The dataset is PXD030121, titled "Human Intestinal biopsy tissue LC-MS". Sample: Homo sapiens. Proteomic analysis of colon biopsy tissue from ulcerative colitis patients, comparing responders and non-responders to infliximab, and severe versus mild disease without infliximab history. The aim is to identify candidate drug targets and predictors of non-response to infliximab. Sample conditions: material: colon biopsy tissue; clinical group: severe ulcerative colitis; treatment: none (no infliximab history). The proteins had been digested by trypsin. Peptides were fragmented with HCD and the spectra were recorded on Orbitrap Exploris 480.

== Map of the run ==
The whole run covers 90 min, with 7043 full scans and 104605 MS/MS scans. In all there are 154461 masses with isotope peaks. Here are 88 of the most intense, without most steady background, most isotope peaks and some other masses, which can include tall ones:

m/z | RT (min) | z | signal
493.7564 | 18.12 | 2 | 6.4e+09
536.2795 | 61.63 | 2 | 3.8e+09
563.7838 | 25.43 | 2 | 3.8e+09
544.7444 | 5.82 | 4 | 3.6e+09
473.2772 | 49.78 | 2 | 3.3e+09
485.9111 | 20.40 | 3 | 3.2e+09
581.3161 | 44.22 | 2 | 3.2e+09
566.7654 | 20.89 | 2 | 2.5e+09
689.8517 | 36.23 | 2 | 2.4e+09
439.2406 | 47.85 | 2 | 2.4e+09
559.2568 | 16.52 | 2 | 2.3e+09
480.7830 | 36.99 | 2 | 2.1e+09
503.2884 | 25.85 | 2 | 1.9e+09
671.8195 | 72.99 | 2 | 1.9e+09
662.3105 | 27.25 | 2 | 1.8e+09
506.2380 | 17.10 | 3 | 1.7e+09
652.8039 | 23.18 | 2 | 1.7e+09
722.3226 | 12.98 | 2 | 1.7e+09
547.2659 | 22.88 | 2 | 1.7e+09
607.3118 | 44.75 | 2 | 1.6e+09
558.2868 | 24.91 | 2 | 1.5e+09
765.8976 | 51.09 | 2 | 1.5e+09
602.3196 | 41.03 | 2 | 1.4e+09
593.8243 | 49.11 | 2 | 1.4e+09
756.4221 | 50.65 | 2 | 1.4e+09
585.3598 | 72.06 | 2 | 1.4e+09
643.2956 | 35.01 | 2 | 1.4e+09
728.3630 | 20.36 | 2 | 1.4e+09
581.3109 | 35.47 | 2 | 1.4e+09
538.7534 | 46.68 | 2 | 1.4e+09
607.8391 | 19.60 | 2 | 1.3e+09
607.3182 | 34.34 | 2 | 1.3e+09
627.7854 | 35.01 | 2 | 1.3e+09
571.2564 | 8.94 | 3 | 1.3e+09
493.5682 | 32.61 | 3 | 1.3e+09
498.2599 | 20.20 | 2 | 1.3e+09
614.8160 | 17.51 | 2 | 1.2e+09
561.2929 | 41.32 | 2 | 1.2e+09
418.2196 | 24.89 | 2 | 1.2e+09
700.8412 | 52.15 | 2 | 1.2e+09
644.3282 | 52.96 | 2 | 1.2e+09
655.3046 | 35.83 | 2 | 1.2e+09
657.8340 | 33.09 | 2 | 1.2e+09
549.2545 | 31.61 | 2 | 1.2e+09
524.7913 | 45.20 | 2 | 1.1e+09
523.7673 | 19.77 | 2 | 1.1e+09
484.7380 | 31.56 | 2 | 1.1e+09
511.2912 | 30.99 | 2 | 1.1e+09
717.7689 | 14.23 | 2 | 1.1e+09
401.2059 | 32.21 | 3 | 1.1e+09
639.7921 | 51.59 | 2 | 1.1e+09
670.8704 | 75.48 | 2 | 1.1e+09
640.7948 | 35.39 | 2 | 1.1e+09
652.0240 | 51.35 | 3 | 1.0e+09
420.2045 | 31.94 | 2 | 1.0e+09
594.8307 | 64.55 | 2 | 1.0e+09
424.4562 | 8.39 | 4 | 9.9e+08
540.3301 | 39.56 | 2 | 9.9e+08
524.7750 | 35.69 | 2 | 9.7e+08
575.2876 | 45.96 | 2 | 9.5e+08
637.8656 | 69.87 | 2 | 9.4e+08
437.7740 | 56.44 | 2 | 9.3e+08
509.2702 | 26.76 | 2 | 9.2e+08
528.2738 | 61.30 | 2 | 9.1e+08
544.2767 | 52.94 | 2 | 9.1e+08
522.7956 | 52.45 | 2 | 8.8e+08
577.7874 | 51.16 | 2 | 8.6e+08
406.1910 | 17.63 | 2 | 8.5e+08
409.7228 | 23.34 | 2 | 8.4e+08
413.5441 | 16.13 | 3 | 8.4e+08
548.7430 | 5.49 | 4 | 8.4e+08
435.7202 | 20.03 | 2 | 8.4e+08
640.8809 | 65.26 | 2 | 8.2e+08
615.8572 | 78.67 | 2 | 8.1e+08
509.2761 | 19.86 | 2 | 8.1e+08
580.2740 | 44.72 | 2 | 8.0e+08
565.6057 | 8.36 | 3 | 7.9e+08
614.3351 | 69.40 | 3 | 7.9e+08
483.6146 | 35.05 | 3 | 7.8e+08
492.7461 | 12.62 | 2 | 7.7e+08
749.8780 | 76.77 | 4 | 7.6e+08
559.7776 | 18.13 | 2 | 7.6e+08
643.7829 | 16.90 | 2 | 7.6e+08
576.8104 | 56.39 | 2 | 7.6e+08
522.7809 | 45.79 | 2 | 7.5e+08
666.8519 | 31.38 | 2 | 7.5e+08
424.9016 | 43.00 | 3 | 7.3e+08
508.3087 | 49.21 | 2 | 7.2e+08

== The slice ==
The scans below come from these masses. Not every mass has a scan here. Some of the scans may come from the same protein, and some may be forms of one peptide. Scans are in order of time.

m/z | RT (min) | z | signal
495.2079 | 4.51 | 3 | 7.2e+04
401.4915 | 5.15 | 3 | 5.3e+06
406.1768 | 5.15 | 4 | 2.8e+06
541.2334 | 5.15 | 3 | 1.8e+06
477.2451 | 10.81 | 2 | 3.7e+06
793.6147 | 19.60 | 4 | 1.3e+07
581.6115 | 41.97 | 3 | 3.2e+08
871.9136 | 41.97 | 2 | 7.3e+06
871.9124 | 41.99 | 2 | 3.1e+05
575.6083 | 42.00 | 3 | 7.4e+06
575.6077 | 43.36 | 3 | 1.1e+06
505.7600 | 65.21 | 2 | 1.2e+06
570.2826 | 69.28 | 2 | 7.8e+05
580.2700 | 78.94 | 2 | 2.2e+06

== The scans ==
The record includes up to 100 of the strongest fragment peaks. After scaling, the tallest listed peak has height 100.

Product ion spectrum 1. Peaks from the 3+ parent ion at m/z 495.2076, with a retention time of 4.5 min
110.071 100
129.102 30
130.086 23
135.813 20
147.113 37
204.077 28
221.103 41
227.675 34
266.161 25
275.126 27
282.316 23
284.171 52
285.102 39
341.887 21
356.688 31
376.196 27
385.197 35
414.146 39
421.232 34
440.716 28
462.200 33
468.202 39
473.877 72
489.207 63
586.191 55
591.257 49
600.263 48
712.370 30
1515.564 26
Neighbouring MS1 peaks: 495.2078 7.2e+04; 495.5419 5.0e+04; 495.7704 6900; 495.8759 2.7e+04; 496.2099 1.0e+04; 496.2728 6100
Match: M[Oxidation]HEGDEGPGHHHK, 0.95
Source protein: Protein S100-A9 (S100A9, P06702)
Fragment annotation: imm. H = 110.071; prec-CH4SO^3 = 473.877; prec-H2O^3 = 489.207; b5 = 586.191; y2 = 284.171; y11-H2O^2 = 591.257; y11^2 = 600.263; b2-CH4SO = 221.103; b3 = 414.146; b2 = 285.102; y1 = 147.113; y7^2 = 385.197; y3 = 421.232; y6^2 = 356.688; y6 = 712.370; y1-H2O = 129.102; y8-H2O^2 = 440.716; HH internal = 275.126; y2-H2O = 266.161; y1-NH3 = 130.086

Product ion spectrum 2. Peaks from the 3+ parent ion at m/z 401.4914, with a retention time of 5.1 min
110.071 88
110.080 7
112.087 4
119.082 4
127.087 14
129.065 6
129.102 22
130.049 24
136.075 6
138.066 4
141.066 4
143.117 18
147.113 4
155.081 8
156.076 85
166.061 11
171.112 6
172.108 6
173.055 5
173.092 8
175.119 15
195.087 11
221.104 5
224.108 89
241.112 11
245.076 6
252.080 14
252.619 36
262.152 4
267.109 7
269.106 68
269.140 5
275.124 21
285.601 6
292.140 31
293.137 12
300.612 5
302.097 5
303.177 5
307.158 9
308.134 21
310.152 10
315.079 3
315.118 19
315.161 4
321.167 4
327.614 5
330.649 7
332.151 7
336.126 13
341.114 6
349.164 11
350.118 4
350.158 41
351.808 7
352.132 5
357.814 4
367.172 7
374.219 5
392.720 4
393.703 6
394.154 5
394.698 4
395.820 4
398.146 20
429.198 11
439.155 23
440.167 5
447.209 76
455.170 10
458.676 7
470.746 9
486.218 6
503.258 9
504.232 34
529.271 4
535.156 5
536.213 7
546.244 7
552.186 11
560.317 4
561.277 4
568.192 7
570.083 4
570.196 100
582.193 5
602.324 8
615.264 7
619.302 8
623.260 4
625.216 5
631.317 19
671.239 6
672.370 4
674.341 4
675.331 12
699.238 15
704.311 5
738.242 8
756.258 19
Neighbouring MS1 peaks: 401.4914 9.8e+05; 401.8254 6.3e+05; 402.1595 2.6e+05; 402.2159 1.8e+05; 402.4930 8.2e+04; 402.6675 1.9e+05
Match: MHEGDEGPGHH, 0.99
Source protein: Protein S100-A9 (S100A9, P06702)
Fragment annotation: b5 = 570.196; y4^2 = 224.108; imm. H = 110.071; y1 = 156.076; y4 = 447.209; b2 = 269.106; y3 = 350.158; y5^2 = 252.619; y5 = 504.232; PGH internal = 292.140; HEGD internal = 439.155; y6-H2O^2 = 308.134; y2-H2O = 275.124; b3 = 398.146; b7 = 756.258; b6 = 699.238; GP-CO internal = 127.087; y2 = 293.137; GH internal = 195.087; y4-H2O = 429.198; a2 = 241.112; b5-H2O = 552.186; b4 = 455.170; GP internal = 155.081; b7-H2O = 738.242; y10^2 = 536.213; HE internal = 267.109; y9-H2O^2 = 458.676; y6-H2O = 615.264; b6-H2O^2 = 341.114; b5^2 = 285.601; a6 = 671.239; DE internal = 245.076; GD internal = 173.055; y8-H2O^2 = 394.154; EGD internal = 302.097; y1-H2O = 138.066; y10^3 = 357.814; prec-NH3^3 = 395.820

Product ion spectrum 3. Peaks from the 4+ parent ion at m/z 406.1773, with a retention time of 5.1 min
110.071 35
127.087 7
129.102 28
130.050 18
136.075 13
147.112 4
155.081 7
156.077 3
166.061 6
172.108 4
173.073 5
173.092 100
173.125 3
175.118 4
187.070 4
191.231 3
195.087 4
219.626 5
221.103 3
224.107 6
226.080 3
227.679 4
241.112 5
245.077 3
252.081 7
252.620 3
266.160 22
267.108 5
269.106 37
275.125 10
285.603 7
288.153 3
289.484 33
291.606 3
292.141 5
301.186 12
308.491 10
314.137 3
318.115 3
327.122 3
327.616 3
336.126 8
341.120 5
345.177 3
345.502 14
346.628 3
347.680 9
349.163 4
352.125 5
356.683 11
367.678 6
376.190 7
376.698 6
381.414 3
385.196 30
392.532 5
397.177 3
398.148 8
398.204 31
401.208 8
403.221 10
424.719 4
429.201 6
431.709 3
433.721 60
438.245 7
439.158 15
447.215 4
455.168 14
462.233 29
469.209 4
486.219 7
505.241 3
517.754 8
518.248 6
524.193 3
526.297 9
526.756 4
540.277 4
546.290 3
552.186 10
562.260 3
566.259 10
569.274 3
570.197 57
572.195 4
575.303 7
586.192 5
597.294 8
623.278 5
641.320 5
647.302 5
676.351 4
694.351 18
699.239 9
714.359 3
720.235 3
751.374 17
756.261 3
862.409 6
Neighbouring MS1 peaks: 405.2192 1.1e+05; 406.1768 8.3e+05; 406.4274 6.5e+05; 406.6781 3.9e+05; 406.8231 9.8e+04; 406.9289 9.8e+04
Relative to scan 2, this peptide measures about 419.23 Da heavier. The two peak together, so the shorter may have broken off the longer in the ion source. The peaks in common include scan 2's b2, b3, b4, b5, b5^2, b6 and b7. Moved by the same mass, divided by the ion's charge: that scan's y1 to 575.303 (y5 here), y4^2 to 433.721 (y8^2 here), y5^2 to 462.233 (y9^2 here).
Match: MHEGDEGPGHHHKPG, 0.99
Source protein: Protein S100-A9 (S100A9, P06702)
Fragment annotation: y2 = 173.092; y8^2 = 433.721; b5 = 570.197; b2 = 269.106; imm. H = 110.071; y8^3 = 289.484; y7^2 = 385.196; y9^2 = 462.233; HK internal = 266.160; PGHHHK internal = 694.351; HEGD internal = 439.158; b4 = 455.168; y3 = 301.186; y6^2 = 356.683; PGHHH internal = 566.259; HHK internal = 403.221; b5-H2O = 552.186; y9^3 = 308.491; HH internal = 275.125; b6 = 699.239; y10-H2O^2 = 517.754; b3 = 398.148; b5^2 = 285.603; y4 = 438.245; y2-H2O = 155.081; y5 = 575.303; PGHH internal = 429.201; a2 = 241.112; HE internal = 267.108; PGH internal = 292.141; b6-H2O^2 = 341.120; y4^2 = 219.626; HHHK internal = 540.277; EG internal = 187.070; GH internal = 195.087; GPGH internal = 349.163; y10^2 = 526.756; b7 = 756.261; DE internal = 245.077; y5^2 = 288.153

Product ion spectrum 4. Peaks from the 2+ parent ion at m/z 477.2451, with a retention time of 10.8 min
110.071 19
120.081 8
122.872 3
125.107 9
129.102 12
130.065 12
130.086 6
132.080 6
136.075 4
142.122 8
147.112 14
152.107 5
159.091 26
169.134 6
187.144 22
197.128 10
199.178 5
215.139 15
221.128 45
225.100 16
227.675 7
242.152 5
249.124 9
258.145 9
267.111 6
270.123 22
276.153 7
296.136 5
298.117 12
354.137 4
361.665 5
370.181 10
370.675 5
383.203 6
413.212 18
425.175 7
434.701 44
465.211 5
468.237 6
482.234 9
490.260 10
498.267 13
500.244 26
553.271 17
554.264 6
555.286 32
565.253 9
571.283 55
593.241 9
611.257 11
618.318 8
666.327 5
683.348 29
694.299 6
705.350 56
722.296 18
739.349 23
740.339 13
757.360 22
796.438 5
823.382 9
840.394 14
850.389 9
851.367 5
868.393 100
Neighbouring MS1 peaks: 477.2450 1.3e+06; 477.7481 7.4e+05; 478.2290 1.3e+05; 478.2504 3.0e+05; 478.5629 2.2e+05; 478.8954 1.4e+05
Match: LT[Dehydrated]WASHEK, 0.45; alternatively LTWAS[Dehydrated]HEK, 0.20
These differ only in where the modification sits.
Source protein: Protein S100-A9 (S100A9, P06702), if the peptide is right
Fragment annotation for the first candidate: y5 = 571.283; imm. W = 159.091; y4 = 500.244; y6-H2O = 739.349; y6 = 757.360; imm. H = 110.071; y3 = 413.212; y5-H2O = 553.271; y7 = 840.394; y1 = 147.112; y6-NH3 = 740.339; y1-H2O = 129.102; b2 = 197.128; y6-H2O^2 = 370.181; y2-H2O = 258.145; y4-H2O = 482.234; ASHE internal = 425.175; y2 = 276.153; a2 = 169.134; prec-H2O^2 = 468.237; y1-NH3 = 130.086; b3 = 383.203; ASH internal = 296.136; y6-NH3^2 = 370.675; SHE internal = 354.137

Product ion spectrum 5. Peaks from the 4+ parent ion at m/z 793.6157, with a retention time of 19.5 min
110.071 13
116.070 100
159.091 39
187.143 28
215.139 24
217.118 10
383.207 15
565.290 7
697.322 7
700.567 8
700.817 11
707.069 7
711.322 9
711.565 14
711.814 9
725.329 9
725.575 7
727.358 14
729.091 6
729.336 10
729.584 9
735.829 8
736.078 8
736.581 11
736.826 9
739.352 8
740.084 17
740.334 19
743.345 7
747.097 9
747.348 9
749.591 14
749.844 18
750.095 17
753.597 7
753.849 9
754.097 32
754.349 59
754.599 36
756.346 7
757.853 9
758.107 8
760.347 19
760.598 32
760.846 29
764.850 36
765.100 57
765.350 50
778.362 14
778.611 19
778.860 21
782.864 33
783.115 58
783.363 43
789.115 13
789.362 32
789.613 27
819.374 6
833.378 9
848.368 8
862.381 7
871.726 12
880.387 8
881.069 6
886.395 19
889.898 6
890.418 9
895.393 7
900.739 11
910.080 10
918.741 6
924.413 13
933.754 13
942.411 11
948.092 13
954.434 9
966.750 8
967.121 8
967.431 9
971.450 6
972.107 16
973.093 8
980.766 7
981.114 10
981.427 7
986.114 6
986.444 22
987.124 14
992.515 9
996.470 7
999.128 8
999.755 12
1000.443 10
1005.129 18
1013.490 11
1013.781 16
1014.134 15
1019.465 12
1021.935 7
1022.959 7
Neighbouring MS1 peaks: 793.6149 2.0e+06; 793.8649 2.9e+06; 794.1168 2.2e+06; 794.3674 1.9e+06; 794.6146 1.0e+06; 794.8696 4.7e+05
Match: LTWASHEK[Carbamyl]MHEGDEGPGHHHKPGLGEGTP, 0.30
Source protein: Protein S100-A9 (S100A9, P06702), if the peptide is right
Fragment annotation: y1 = 116.070; imm. W = 159.091; prec-NH3^4 = 789.362; a2 = 187.143; prec-NH3^4 iso1 = 789.613; b2 = 215.139; y27^3 = 986.444; y27^4 iso1 = 740.334; y27^4 = 740.084; b3-H2O = 383.207; y8 = 727.358; prec-H2O^4 = 789.115; y26^3 = 924.413; imm. H = 110.071; y24^3 = 871.726; b28^3 = 1019.465; y25^3 = 900.739; y2 = 217.118; y19^2 = 954.434; y10 = 992.515; y11^2 = 565.290; b18^2 = 1021.935; b11^2 = 697.322; y20^2 = 1022.959

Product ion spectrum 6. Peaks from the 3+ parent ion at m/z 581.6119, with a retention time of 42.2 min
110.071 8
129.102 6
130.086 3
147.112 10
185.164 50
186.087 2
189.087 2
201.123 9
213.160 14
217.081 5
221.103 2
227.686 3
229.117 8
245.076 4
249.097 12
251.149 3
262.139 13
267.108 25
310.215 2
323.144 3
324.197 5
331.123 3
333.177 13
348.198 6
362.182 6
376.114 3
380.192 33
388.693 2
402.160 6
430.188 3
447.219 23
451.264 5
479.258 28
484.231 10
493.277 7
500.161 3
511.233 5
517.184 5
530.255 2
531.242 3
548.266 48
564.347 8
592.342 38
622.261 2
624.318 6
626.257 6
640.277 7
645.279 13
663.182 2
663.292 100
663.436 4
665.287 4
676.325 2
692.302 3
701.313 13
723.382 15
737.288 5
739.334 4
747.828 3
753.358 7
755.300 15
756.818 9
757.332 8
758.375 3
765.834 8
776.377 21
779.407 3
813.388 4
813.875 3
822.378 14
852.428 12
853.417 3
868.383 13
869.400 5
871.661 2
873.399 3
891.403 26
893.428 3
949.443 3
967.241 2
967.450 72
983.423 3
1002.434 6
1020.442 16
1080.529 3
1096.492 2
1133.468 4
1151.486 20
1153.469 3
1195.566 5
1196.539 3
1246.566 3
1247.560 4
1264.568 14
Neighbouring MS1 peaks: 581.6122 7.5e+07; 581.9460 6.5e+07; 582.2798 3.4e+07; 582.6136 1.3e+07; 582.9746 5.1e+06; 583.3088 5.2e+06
Match: VIEHIMEDLDTNADK, 0.99
Source protein: Protein S100-A9 (S100A9, P06702)
Fragment annotation: y6 = 663.292; b8 = 967.450; a2 = 185.164; y5 = 548.266; b5 = 592.342; IEH internal = 380.192; b4 = 479.258; y8 = 891.403; EH internal = 267.108; y4 = 447.219; y7 = 776.377; y10 = 1151.486; y9 = 1020.442; b6 = 723.382; b2 = 213.160; y11 = 1264.568; y14^2 = 822.378; y3 = 333.177; y2 = 262.139; y12^2 = 701.313; y6-H2O = 645.279; b7 = 852.428; EH-H2O internal = 249.097; b8^2 = 484.231; y1 = 147.112; DL-CO internal = 201.123; y13^2 = 765.834; imm. H = 110.071; DL internal = 229.117; y13-NH3^2 = 757.332; a5 = 564.347; IEHI internal = 493.277; y1-H2O = 129.102; IEH-H2O internal = 362.182; y9-H2O = 1002.434; DTNA internal = 402.160; a4 = 451.264; b10 = 1195.566; DT internal = 217.081; EHIM internal = 511.233; ED internal = 245.076; y10-H2O = 1133.468; y11-H2O iso1 = 1247.560; MED internal = 376.114; y11-H2O = 1246.566; HI internal = 251.149; y12-H2O^2 = 692.302; y14-NH3^2 = 813.875; y7-H2O = 758.375; b8-H2O = 949.443; y8-H2O = 873.399; DTN internal = 331.123; y5-NH3 = 531.242; b9 = 1080.529; y1-NH3 = 130.086; y6-H2O^2 = 323.144; y4-NH3 = 430.188; DT-CO internal = 189.087; y5-H2O = 530.255; y7^2 = 388.693; NA internal = 186.087

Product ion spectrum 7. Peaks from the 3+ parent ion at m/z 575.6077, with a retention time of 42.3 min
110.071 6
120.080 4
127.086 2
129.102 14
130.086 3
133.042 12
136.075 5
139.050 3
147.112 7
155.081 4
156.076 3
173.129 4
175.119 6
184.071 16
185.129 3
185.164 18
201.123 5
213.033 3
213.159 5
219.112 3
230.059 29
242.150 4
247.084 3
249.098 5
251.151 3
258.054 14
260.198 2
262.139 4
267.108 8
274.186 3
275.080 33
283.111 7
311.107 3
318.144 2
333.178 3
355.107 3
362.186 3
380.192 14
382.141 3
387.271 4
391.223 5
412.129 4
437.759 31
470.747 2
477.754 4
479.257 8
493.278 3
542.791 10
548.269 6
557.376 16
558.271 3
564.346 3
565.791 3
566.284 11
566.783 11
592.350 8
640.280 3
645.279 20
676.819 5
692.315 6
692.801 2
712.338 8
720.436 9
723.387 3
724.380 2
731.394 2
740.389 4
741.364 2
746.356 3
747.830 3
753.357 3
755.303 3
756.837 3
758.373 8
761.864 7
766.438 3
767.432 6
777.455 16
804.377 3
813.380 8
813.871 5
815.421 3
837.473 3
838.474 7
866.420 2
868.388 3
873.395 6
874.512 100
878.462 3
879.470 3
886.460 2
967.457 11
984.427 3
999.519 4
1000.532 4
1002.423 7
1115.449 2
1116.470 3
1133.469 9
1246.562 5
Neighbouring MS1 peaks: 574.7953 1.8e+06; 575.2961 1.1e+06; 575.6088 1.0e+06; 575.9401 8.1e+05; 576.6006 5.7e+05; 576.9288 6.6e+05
Against scan 6, this peptide measures about 18.01 Da lighter. The peaks in common include that scan's b4, b5, b6, b8, y1, y2, y3 and y5. Shifted by that mass: that scan's y6 to 645.279, y7 to 758.373, y8 to 873.395, y9 to 1002.423, y10 to 1133.469.
Match: VIEHIMEDLD[Dehydrated]TNADK, 0.85
Source protein: Protein S100-A9 (S100A9, P06702)
Fragment annotation: y6 = 645.279; a2 = 185.164; y1-H2O = 129.102; IEH internal = 380.192; b8 = 967.457; y10 = 1133.469; b5 = 592.350; b4 = 479.257; y7 = 758.373; y14^2 = 813.380; y9 = 1002.423; y1 = 147.112; y5 = 548.269; y8 = 873.395; imm. H = 110.071; y12^2 = 692.315; y11 = 1246.562; b2 = 213.159; y2 = 262.139; y3 = 333.178; y13-H2O^2 = 747.830; y13^2 = 756.837; a5 = 564.346; IEHI internal = 493.278; y1-NH3 = 130.086; y14-H2O^2 = 804.377; y10-NH3 = 1116.470; y9-H2O = 984.427; b6 = 723.387

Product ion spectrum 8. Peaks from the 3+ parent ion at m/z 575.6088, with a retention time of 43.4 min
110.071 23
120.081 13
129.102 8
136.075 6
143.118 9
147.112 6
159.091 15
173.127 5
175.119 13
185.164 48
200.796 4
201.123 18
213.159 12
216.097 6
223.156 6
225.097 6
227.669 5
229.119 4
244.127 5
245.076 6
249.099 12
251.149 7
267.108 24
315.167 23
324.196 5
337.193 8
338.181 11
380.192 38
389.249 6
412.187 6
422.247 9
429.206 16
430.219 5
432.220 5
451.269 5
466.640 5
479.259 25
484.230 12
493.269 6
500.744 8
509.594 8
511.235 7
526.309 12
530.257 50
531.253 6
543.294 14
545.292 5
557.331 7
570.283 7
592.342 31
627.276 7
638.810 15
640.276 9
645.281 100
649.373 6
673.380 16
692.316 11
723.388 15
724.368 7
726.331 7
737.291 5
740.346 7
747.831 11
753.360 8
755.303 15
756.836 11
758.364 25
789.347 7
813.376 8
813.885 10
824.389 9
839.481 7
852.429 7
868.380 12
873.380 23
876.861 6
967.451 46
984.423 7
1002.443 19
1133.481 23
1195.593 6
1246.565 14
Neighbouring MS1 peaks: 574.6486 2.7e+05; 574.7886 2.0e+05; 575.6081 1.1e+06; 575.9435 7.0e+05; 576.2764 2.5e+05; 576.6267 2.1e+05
Same precursor as scan 7. A modification may sit on another residue here, which would move the fragments between the two sites. Recurring here: scan 7's y7, y8, y9, y10, y11, y12^2, y13^2 and y14^2.
Match: VIEHIMEDLDTNAD[Dehydrated]K, 0.90
Source protein: Protein S100-A9 (S100A9, P06702)
Fragment annotation: y6 = 645.281; y5 = 530.257; a2 = 185.164; b8 = 967.451; IEH internal = 380.192; b5 = 592.342; b4 = 479.259; y7 = 758.364; EH internal = 267.108; imm. H = 110.071; y10 = 1133.481; y3 = 315.167; y8 = 873.380; y9 = 1002.443; DL-CO internal = 201.123; y4 = 429.206; b6 = 723.388; y11 = 1246.565; EH-H2O internal = 249.099; b2 = 213.159; b8^2 = 484.230; y13-H2O^2 = 747.831; y13^2 = 756.836; y12^2 = 692.316; y14^2 iso1 = 813.885; y14^2 = 813.376; y1-H2O = 129.102; y6-H2O = 627.276; HI internal = 251.149; y9-H2O = 984.423; b7 = 852.429; y7-H2O = 740.346; EHIM internal = 511.235; TN internal = 216.097; HI-CO internal = 223.156; y4-NH3 = 412.187; y1 = 147.112; ED internal = 245.076; y2 = 244.127; b3-H2O = 324.196; DL internal = 229.119

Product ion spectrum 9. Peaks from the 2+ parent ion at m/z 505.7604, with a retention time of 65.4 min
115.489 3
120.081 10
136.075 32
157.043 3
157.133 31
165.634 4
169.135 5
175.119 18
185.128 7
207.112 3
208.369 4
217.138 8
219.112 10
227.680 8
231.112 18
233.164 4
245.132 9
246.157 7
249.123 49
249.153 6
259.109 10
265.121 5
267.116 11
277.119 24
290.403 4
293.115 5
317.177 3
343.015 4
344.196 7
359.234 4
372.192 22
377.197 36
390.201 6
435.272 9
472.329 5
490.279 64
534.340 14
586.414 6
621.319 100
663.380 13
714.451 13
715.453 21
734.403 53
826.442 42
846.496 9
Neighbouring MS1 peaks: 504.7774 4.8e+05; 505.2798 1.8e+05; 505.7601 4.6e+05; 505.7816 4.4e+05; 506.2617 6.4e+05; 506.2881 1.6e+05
Match: EFIMLMAR, 0.99
Source protein: Protein S100-A9 (S100A9, P06702)
Fragment annotation: y5 = 621.319; y4 = 490.279; y6 = 734.403; a2 = 249.123; y3 = 377.197; b2 = 277.119; b3-H2O = 372.192; y1 = 175.119; imm. F = 120.081; b2-H2O = 259.109; IM internal = 245.132; IM-CO internal = 217.138; y2 = 246.157; b3 = 390.201

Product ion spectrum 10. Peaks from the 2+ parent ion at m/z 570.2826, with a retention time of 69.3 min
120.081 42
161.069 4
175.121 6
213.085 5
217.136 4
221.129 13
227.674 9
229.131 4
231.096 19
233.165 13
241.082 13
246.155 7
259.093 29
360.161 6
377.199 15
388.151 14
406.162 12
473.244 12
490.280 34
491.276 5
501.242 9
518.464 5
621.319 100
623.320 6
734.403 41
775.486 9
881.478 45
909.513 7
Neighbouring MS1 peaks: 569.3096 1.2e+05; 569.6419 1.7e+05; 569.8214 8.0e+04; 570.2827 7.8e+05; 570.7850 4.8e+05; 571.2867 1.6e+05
Against scan 9, this peptide measures about 129.04 Da heavier. Shared peaks include scan 9's y1, y2, y3, y4, y5 and y6. Shifted by that mass: that scan's b2 to 406.162 (b3 here).
Match: EEFIMLMAR, 0.99
Source protein: Protein S100-A9 (S100A9, P06702)
Fragment annotation: y5 = 621.319; y7 = 881.478; imm. F = 120.081; y6 = 734.403; y4 = 490.280; b2 = 259.093; a2 = 231.096; y3 = 377.199; b3-H2O = 388.151; b2-H2O = 241.082; b3 = 406.162; b4-H2O = 501.242; y2 = 246.155; y1 = 175.121; y2-NH3 = 229.131

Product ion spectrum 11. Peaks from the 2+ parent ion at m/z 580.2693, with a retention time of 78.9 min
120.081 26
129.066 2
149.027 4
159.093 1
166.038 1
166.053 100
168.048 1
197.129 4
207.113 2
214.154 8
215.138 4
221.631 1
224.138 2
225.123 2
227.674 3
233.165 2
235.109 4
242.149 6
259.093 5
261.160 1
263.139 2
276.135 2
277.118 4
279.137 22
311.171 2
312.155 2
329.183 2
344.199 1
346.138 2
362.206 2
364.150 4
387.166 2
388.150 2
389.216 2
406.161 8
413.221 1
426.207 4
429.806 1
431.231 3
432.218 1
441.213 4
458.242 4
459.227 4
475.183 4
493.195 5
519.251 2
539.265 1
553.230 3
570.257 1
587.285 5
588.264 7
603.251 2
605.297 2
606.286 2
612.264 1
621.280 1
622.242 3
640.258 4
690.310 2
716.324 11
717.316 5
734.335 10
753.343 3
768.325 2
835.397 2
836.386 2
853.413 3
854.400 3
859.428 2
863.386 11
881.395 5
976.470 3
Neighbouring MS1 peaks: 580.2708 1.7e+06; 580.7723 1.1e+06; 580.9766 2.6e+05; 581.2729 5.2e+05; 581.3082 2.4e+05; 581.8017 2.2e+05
Match: QLSFEEFIM[Oxidation], 0.99
Source protein: Protein S100-A9 (S100A9, P06702)
Fragment annotation: y1 = 166.053; imm. F = 120.081; y2 = 279.137; b7-H2O = 863.386; b6-H2O = 716.324; b6 = 734.335; FEE internal = 406.161; a2 = 214.154; b5-NH3 = 588.264; b2 = 242.149; SFEE internal = 493.195; b7 = 881.395; EE internal = 259.093; b6-NH3 = 717.316; b5-H2O = 587.285; b4-H2O = 458.242; FE internal = 277.118; y3 = 426.207; y2-CH4SO = 215.138; SF internal = 235.109; SFE internal = 364.150; b4-NH3 = 459.227; b8-H2O = 976.470; FEEF internal = 553.230; a7 = 853.413; b5 = 605.297; b3 = 329.183; y3-CH4SO = 362.206; SF-CO internal = 207.113; FI-CO internal = 233.165; b3-H2O = 311.171; b2-NH3 = 225.123; b2-H2O = 224.138; SFE-H2O internal = 346.138; FEE-H2O internal = 388.150; b3-NH3 = 312.155; FI internal = 261.160

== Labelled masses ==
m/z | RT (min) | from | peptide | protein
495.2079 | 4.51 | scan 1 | M[Oxidation]HEGDEGPGHHHK | S100A9
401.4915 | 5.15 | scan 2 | MHEGDEGPGHH | S100A9
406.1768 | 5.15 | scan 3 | MHEGDEGPGHHHKPG | S100A9
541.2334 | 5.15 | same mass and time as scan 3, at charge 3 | MHEGDEGPGHHHKPG | S100A9
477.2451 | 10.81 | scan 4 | LT[Dehydrated]WASHEK (only a guess) | S100A9, if the peptide is right
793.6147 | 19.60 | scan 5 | LTWASHEK[Carbamyl]MHEGDEGPGHHHKPGLGEGTP (only a guess) | S100A9, if the peptide is right
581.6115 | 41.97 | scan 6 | VIEHIMEDLDTNADK | S100A9
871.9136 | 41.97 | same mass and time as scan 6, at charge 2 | VIEHIMEDLDTNADK | S100A9
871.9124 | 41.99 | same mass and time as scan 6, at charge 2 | VIEHIMEDLDTNADK | S100A9
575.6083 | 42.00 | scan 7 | VIEHIMEDLD[Dehydrated]TNADK | S100A9
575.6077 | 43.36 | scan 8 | VIEHIMEDLDTNAD[Dehydrated]K | S100A9
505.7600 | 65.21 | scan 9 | EFIMLMAR | S100A9
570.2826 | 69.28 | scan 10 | EEFIMLMAR | S100A9
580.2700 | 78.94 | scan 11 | QLSFEEFIM[Oxidation] | S100A9

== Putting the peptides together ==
- Scans 1, 2, 3, 6, 7, 8, 9, 10 and 11: 7 peptides of Protein S100-A9 (S100A9, P06702). These scans cover residues 58-85 and 94-108 of its 114 residues. Scans 4 and 5 may belong here too.